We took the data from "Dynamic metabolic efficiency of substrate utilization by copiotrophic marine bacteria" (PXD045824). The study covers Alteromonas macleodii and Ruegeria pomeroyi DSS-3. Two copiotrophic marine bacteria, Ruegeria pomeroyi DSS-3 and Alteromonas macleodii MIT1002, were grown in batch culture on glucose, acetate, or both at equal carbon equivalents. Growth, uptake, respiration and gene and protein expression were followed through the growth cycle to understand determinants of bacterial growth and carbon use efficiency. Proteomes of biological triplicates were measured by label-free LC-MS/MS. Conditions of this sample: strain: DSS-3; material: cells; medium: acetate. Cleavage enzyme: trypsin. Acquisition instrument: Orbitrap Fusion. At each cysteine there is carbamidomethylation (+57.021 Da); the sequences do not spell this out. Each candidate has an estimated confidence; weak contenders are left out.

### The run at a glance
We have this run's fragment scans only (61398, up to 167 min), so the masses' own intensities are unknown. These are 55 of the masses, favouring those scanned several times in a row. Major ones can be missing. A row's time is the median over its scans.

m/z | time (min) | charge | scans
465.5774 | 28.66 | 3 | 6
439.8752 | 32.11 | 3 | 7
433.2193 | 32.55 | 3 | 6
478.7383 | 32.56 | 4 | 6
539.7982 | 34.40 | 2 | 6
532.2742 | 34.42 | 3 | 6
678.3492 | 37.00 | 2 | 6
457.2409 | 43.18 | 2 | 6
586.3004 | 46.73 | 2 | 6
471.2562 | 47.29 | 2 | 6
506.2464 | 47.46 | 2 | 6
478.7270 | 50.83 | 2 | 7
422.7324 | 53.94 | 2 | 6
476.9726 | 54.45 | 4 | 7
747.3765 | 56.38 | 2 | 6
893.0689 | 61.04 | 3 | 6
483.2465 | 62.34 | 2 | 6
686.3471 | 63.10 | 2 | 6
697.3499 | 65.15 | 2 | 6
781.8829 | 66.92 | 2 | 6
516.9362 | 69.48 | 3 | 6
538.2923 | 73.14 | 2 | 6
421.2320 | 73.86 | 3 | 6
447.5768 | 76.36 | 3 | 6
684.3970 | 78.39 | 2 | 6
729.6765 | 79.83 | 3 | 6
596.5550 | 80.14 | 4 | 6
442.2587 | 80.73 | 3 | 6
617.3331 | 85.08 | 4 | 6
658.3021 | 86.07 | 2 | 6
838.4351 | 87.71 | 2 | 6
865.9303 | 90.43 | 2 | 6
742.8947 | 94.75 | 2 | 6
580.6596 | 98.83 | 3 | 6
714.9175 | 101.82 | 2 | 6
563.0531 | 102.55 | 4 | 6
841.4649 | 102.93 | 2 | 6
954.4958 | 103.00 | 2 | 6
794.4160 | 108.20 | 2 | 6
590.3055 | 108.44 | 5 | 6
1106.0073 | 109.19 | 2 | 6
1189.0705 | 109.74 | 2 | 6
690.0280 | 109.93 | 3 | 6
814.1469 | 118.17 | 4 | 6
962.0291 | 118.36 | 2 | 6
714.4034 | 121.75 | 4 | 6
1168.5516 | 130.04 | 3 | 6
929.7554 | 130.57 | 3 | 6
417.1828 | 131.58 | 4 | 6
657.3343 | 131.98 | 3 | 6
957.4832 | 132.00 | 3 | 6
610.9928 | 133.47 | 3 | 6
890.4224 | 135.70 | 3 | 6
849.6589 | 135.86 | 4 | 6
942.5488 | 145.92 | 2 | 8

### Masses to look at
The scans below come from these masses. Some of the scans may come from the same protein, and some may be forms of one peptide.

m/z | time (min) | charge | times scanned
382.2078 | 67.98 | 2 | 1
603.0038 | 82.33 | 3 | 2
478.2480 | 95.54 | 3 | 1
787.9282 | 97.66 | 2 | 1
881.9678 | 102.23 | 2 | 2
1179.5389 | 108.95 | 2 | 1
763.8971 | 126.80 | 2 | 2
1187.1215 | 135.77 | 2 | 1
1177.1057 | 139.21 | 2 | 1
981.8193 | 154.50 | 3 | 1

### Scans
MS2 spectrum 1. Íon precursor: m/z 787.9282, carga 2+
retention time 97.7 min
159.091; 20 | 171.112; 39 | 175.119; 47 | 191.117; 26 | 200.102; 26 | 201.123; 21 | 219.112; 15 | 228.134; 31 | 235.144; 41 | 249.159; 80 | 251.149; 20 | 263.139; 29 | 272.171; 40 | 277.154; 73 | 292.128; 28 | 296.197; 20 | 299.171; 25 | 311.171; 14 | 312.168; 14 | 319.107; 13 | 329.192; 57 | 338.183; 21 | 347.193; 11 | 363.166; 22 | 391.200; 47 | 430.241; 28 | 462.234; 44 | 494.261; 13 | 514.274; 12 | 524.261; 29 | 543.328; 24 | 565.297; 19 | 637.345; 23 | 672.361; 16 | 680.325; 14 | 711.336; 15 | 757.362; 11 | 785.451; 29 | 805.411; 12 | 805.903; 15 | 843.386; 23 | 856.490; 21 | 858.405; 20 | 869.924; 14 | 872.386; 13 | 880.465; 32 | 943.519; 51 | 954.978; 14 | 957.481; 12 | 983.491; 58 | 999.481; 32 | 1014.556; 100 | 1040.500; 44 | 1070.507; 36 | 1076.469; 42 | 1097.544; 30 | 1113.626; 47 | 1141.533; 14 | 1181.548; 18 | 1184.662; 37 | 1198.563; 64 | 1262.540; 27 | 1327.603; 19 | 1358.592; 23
What it could be:
1. VYQAVASALELTPGR | 0.99
Source protein: Kynureninase (kynU, Q5LPM4)
Fragment matches: 175.119 [y1], 235.144 [a2], 263.139 [b2], 299.171 [internal-QAV], 312.168 [y3-NH3], 329.192 [y3], 363.166 [internal-YQA], 391.200 [b3], 430.241 [y4], 462.234 [b4], 543.328 [y5], 672.361 [y6], 785.451 [y7], 856.490 [y8], 943.519 [y9], 1014.556 [y10], 1113.626 [y11], 1184.662 [y12]
Another precursor seems to contribute: IYVQAGVYDAFAEK [z=2] - 277.154 [b2], 347.193 [y3], 494.261 [y4], 565.297 [y5], 680.325 [y6], 843.386 [y7], 999.481 [y9], 1070.507 [y10]

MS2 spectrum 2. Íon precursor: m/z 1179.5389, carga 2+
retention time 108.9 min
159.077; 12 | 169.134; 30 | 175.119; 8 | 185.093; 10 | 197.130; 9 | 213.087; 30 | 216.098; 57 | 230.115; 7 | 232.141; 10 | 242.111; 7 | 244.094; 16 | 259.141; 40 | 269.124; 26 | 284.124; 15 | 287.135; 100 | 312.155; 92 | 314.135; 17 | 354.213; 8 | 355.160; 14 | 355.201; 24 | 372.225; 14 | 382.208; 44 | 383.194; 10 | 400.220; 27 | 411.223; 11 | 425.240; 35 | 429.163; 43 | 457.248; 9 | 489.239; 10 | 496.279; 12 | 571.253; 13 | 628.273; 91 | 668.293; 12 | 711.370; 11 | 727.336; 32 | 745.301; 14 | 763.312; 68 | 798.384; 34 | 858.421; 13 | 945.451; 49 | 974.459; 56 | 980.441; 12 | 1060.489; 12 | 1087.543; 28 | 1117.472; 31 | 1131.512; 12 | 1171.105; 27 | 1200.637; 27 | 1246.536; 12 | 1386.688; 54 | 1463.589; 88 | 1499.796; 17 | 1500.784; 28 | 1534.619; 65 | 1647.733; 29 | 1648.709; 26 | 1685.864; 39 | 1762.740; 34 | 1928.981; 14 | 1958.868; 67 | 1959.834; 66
What it could be:
1. SAGALPVDLAGCDADFAVGCTYK | 0.99
Source protein: Kynureninase (kynU, Q5LPM4)
Fragment matches: 159.077 [b2], 169.134 [internal-PV-CO], 197.130 [internal-PV], 216.098 [b3], 259.141 [a4], 269.124 [b4-H2O], 287.135 [b4], 312.155 [internal-PVD], 372.225 [a5], 382.208 [b5-H2O], 400.220 [b5], 411.223 [y3], 425.240 [internal-LPVD], 496.279 [internal-PVDLA], 571.253 [y4], 628.273 [y5], 711.370 [b8], 727.336 [y6], 798.384 [y7], 945.451 [y8], 1060.489 [y9], 1131.512 [y10], 1246.536 [y11], 1463.589 [y13], 1534.619 [y14], 1647.733 [y15], 1762.740 [y16], 1958.868 [y18]

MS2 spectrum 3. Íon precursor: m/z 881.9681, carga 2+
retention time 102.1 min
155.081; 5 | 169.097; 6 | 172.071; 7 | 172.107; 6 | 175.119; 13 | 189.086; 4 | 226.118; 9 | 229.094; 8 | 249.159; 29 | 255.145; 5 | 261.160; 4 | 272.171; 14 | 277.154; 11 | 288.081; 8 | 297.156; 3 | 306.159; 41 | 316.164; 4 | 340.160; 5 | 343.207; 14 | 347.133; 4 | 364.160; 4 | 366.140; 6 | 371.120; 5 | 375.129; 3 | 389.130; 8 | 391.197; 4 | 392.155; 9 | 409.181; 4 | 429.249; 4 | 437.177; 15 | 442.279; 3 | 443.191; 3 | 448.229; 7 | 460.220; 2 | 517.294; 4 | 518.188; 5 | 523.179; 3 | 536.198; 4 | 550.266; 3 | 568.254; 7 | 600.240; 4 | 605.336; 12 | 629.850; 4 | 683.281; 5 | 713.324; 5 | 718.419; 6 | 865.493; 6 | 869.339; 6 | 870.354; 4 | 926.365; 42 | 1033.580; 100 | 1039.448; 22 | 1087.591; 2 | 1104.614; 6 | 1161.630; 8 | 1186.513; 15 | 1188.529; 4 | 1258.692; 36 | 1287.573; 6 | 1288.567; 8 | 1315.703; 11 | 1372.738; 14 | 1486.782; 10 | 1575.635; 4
What it could be:
1. YLNGGPGAPAFIYVAPR | 0.99
Source protein: Kynureninase (kynU, Q5LPM4)
Fragment matches: 155.081 [internal-GP], 169.097 [internal-AP], 172.071 [internal-NG], 175.119 [y1], 226.118 [internal-PGA], 229.094 [internal-NGG], 249.159 [a2], 255.145 [y2-NH3], 261.160 [internal-FI], 272.171 [y2], 277.154 [b2], 297.156 [internal-GAPA], 316.164 [internal-PAF], 343.207 [y3], 391.197 [b3], 429.249 [internal-PAFI], 442.279 [y4], 517.294 [y9²⁺], 605.336 [y5], 629.850 [y12²⁺], 713.324 [b8-NH3], 718.419 [y6], 865.493 [y7], 1033.580 [y9], 1087.591 [y10-NH3], 1104.614 [y10], 1161.630 [y11], 1258.692 [y12], 1315.703 [y13], 1372.738 [y14], 1486.782 [y15]

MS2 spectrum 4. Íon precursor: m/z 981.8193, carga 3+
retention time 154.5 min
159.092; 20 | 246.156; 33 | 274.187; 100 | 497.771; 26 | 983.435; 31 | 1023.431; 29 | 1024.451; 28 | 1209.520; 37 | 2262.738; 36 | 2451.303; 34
What it could be:
1. VGTPPVIQMAALSAALDVWDMADMADVR | 0.60
Source protein: Kynureninase (kynU, Q5LPM4), if the peptide is right
Fragment matches: 159.092 [immonium W], 274.187 [y2], 1023.431 [y9], 1209.520 [y10]

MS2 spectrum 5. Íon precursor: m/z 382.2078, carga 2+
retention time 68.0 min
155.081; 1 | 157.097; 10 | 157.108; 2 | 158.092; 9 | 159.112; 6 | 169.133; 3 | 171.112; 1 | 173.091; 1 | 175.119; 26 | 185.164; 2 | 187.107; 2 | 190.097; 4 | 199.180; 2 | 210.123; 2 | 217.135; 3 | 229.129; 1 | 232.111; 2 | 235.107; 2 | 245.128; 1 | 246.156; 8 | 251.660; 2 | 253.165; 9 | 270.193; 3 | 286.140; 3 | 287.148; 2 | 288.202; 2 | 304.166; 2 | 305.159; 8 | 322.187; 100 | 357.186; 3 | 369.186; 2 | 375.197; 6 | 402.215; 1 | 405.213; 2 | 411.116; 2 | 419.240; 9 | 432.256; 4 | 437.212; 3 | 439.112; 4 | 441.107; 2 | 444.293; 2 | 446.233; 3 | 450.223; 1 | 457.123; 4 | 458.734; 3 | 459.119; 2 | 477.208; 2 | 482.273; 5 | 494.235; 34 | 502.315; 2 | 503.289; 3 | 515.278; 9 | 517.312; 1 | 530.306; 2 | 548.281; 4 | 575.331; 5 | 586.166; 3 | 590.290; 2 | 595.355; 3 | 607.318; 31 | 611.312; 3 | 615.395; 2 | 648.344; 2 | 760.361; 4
What it could be:
1. GVIGDFR | 0.99
Source protein: Kynureninase (kynU, Q5LPM4)
Fragment matches: 157.097 [b2], 157.108 [y1-H2O], 158.092 [y1-NH3], 171.112 [internal-IG], 175.119 [y1], 286.140 [internal-IGD], 304.166 [y5²⁺], 305.159 [y2-NH3], 322.187 [y2], 437.212 [y3], 477.208 [y4-NH3], 494.235 [y4], 590.290 [y5-NH3], 607.318 [y5]

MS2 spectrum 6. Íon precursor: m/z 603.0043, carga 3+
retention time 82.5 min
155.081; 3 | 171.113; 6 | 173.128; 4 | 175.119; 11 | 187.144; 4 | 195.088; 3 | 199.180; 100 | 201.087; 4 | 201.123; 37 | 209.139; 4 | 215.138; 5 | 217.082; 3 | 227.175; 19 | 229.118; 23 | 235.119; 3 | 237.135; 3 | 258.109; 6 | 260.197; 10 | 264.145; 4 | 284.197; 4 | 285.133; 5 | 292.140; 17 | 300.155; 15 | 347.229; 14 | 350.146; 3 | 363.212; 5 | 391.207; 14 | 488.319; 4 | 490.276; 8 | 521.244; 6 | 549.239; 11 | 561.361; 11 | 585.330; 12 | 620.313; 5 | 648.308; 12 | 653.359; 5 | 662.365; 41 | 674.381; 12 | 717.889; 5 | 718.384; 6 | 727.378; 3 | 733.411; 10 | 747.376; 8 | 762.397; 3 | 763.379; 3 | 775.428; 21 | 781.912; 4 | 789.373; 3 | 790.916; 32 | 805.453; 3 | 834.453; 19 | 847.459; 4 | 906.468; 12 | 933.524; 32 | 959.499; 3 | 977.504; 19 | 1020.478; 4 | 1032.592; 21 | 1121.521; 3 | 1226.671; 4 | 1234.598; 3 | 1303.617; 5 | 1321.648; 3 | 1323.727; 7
What it could be:
1. LIGAEPGHVVTGDTLSIK | 0.99
Source protein: Kynureninase (kynU, Q5LPM4)
Fragment matches: 155.081 [internal-PG], 171.113 [internal-IG], 173.128 [internal-VT-CO], 187.144 [internal-TL-CO], 195.088 [internal-GH], 199.180 [a2], 201.087 [internal-AE], 201.123 [internal-VT], 209.139 [internal-HV-CO], 215.138 [internal-TL], 217.082 [internal-DT], 227.175 [b2], 237.135 [internal-HV], 258.109 [internal-GAE], 260.197 [y2], 284.197 [b3], 292.140 [internal-PGH], 347.229 [y3], 391.207 [internal-PGHV], 490.276 [internal-PGHVV], 561.361 [y5], 585.330 [y11²⁺], 653.359 [y13-H2O²⁺], 662.365 [y13²⁺], 717.889 [y14-H2O²⁺], 718.384 [y14-H2O²⁺+i], 733.411 [y7], 781.912 [y16-H2O²⁺], 790.916 [y16²⁺], 834.453 [y8], 847.459 [y17²⁺], 933.524 [y9], 1032.592 [y10], 1226.671 [y12], 1323.727 [y13]

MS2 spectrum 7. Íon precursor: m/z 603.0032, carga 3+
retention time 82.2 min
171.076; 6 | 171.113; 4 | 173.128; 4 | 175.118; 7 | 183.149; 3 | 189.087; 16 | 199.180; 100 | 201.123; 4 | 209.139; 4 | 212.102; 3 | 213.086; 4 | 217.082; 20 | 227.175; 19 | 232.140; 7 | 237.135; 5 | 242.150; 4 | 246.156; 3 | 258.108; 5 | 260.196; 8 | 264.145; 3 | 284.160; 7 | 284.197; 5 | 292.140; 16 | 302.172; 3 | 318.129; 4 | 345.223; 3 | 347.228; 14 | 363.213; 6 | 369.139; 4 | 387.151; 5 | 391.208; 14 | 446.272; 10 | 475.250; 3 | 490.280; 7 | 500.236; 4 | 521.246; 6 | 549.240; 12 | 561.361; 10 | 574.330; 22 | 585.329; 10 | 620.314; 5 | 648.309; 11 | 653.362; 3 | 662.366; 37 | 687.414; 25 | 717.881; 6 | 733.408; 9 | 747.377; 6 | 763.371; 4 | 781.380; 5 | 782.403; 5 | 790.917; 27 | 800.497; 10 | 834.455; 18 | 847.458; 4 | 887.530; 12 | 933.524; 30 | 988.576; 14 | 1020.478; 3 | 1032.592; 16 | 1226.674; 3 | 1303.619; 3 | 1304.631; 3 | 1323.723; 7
The same precursor as scan 6 and at about the same time. Recurring here: scan 6's y9, y10, y11²⁺, y12, y13, y13²⁺, y16²⁺ and y17²⁺.
What it could be:
1. LIGAEPGHVVTGDTLSIK | 0.99
Source protein: Kynureninase (kynU, Q5LPM4)
Fragment matches: 171.113 [internal-IG], 173.128 [internal-VT-CO], 199.180 [a2], 201.123 [internal-VT], 209.139 [internal-HV-CO], 227.175 [b2], 237.135 [internal-HV], 242.150 [internal-IGA], 258.108 [internal-GAE], 260.196 [y2], 284.160 [internal-TLS-H2O], 284.197 [b3], 292.140 [internal-PGH], 302.172 [internal-TLS], 347.228 [y3], 391.208 [internal-PGHV], 490.280 [internal-PGHVV], 561.361 [y5], 585.329 [y11²⁺], 653.362 [y13-H2O²⁺], 662.366 [y13²⁺], 717.881 [y14-H2O²⁺], 733.408 [y7], 782.403 [y16-NH3²⁺], 790.917 [y16²⁺], 834.455 [y8], 847.458 [y17²⁺], 933.524 [y9], 1032.592 [y10], 1226.674 [y12], 1323.723 [y13]
Another precursor seems to contribute: SETSLIQTIGR [z=2] - 175.118 [y1], 217.082 [b2], 232.140 [y2], 318.129 [b3], 345.223 [y3], 446.272 [y4], 574.330 [y5], 687.414 [y6], 800.497 [y7], 887.530 [y8], 988.576 [y9]

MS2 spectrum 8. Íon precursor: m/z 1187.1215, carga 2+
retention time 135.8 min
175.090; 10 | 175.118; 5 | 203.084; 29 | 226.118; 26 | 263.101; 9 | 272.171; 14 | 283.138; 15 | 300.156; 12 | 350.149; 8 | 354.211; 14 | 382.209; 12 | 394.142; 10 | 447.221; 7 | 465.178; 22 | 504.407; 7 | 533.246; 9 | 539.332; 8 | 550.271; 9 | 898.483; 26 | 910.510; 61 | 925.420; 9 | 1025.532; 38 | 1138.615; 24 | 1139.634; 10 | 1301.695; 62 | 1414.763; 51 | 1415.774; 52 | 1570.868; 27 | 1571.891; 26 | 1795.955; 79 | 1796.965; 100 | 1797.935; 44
What it could be:
1. AMFDLPQGVLYLDGNSLGPLPR | 0.99
Source protein: Kynureninase (kynU, Q5LPM4)
Fragment matches: 175.090 [a2], 175.118 [y1], 203.084 [b2], 226.118 [internal-PQ], 263.101 [internal-FD], 272.171 [y2], 283.138 [internal-PQG], 350.149 [b3], 382.209 [internal-PQGV], 394.142 [internal-MFD], 465.178 [b4], 539.332 [y5], 898.483 [y17²⁺], 910.510 [y9], 1025.532 [y10], 1138.615 [y11], 1414.763 [y13], 1415.774 [y13+i], 1795.955 [y17], 1796.965 [y17+i]

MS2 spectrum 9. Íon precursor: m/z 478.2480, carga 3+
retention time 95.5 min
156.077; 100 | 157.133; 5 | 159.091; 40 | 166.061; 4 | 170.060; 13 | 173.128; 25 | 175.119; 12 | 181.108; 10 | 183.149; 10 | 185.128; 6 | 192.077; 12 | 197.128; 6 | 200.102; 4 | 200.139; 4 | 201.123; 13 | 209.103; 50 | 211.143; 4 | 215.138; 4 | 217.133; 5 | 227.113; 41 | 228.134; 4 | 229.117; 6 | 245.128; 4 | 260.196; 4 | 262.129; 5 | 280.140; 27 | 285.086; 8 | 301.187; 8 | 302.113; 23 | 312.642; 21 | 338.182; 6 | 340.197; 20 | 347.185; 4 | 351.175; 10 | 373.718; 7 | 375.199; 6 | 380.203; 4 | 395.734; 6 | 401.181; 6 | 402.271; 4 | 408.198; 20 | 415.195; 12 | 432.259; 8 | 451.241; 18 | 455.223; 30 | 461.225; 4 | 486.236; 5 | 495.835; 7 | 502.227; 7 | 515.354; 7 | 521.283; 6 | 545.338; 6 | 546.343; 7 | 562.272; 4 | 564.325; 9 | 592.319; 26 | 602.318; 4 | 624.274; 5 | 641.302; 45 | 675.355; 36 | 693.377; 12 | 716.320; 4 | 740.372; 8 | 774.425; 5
What it could be:
1. AHAAGALTVWDLAH | 0.99
Source protein: Kynureninase (kynU, Q5LPM4)
Fragment matches: 156.077 [y1], 157.133 [internal-AL-CO], 159.091 [immonium W], 173.128 [internal-TV-CO], 181.108 [a2], 185.128 [internal-AL], 197.128 [internal-LT-H2O], 200.102 [internal-AAG], 201.123 [internal-TV], 209.103 [b2], 215.138 [internal-LT], 227.113 [y2], 229.117 [internal-DL], 262.129 [b3-H2O], 280.140 [b3], 302.113 [internal-WD], 338.182 [b8-H2O²⁺], 340.197 [y3], 347.185 [b8²⁺], 351.175 [b4], 380.203 [a5], 401.181 [internal-VWD], 408.198 [b5], 415.195 [internal-WDL], 455.223 [y4], 461.225 [b6-H2O], 486.236 [internal-WDLA], 502.227 [internal-TVWD], 564.325 [a7], 592.319 [b7], 641.302 [y5], 675.355 [b8-H2O], 740.372 [y6], 774.425 [b9-H2O]

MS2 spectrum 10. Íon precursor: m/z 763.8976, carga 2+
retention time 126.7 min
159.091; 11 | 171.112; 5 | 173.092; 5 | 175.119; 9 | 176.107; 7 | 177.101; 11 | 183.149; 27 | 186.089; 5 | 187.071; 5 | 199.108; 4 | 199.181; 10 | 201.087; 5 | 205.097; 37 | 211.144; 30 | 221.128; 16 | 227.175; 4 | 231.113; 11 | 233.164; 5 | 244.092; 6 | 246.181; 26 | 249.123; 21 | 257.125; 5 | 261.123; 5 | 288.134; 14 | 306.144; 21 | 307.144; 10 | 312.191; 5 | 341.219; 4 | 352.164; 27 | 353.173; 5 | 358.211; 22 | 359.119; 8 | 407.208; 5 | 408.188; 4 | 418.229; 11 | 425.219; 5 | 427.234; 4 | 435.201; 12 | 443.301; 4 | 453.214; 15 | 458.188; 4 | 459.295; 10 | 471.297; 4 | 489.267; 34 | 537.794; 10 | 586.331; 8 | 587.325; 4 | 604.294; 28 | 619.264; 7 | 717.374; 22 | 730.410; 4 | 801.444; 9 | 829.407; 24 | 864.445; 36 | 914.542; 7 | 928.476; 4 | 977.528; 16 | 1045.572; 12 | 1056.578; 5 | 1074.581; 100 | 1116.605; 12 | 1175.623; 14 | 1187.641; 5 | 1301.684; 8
What it could be:
1. FGFTPLFIDAGDVK | 0.99
Source protein: Kynureninase (kynU, Q5LPM4)
Fragment matches: 171.112 [internal-TP-CO], 177.101 [a2], 183.149 [internal-PL-CO], 187.071 [internal-DA], 199.108 [internal-TP], 205.097 [b2], 211.144 [internal-PL], 221.128 [internal-FT-CO], 231.113 [internal-FT-H2O], 244.092 [internal-DAG], 246.181 [y2], 249.123 [internal-FT], 288.134 [internal-GFT-H2O], 306.144 [internal-GFT], 312.191 [internal-TPL], 352.164 [b3], 358.211 [internal-PLF], 359.119 [internal-DAGD], 418.229 [y4], 425.219 [a4], 435.201 [b4-H2O], 453.214 [b4], 471.297 [internal-PLFI], 489.267 [y5], 537.794 [y10²⁺], 604.294 [y6], 717.374 [y7], 864.445 [y8], 977.528 [y9], 1056.578 [y10-H2O], 1074.581 [y10], 1175.623 [y11]

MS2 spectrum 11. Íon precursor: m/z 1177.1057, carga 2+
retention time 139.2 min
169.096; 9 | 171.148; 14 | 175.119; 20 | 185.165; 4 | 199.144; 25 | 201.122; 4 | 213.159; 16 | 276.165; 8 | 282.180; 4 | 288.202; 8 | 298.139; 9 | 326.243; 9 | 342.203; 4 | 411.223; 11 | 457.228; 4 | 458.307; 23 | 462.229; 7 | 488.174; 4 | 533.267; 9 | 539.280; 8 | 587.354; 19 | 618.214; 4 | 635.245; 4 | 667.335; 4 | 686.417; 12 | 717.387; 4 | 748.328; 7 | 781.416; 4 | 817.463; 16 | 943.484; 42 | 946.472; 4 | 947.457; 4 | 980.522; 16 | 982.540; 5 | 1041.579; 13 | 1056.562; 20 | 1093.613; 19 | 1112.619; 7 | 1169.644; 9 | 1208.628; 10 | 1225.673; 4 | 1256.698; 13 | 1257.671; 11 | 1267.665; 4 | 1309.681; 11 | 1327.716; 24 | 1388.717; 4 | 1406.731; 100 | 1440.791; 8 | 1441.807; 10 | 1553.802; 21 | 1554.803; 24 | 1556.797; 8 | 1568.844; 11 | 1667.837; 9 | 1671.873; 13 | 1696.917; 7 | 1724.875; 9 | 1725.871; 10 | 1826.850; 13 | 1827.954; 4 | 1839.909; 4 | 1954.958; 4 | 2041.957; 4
What it could be:
1. VVLSDNGNFPTDLYMVEGLLR picked at isotope +1 | 0.65
2. VVLSDN(+0.98)GNFPTDLYMVEGLLR | 0.35
Source protein: Kynureninase (kynU, Q5LPM4)
Fragment matches, assuming the first: 171.148 [a2], 175.119 [y1], 185.165 [internal-VL-CO], 199.144 [b2], 201.122 [internal-LS], 213.159 [internal-VL], 288.202 [y2], 458.307 [y4], 587.354 [y5], 667.335 [b7-H2O], 686.417 [y6], 817.463 [y7], 946.472 [b9], 980.522 [y8], 1093.613 [y9], 1208.628 [y10], 1309.681 [y11], 1388.717 [y12-H2O], 1406.731 [y12], 1553.802 [y13], 1554.803 [y13+i], 1667.837 [y14], 1724.875 [y15], 1725.871 [y15+i]

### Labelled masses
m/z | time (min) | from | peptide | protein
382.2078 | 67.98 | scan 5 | GVIGDFR | kynU
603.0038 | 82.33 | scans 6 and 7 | LIGAEPGHVVTGDTLSIK | kynU
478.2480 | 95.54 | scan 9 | AHAAGALTVWDLAH | kynU
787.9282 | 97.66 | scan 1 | VYQAVASALELTPGR | kynU
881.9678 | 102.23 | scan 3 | YLNGGPGAPAFIYVAPR | kynU
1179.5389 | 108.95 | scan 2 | SAGALPVDLAGCDADFAVGCTYK | kynU
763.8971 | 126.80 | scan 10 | FGFTPLFIDAGDVK | kynU
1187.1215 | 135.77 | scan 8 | AMFDLPQGVLYLDGNSLGPLPR | kynU
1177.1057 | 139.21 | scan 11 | VVLSDNGNFPTDLYMVEGLLR picked at isotope +1 (uncertain) | kynU
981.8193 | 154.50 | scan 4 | VGTPPVIQMAALSAALDVWDMADMADVR (uncertain) | kynU, if the peptide is right

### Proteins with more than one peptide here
- Scans 1, 2, 3, 5, 6, 7, 8, 9, 10 and 11: 9 peptides of Kynureninase (kynU, Q5LPM4). These scans cover residues 13-34, 75-107, 109-129, 178-231, 348-354 and 361-374 of its 401 residues. Scan 4 may belong here too.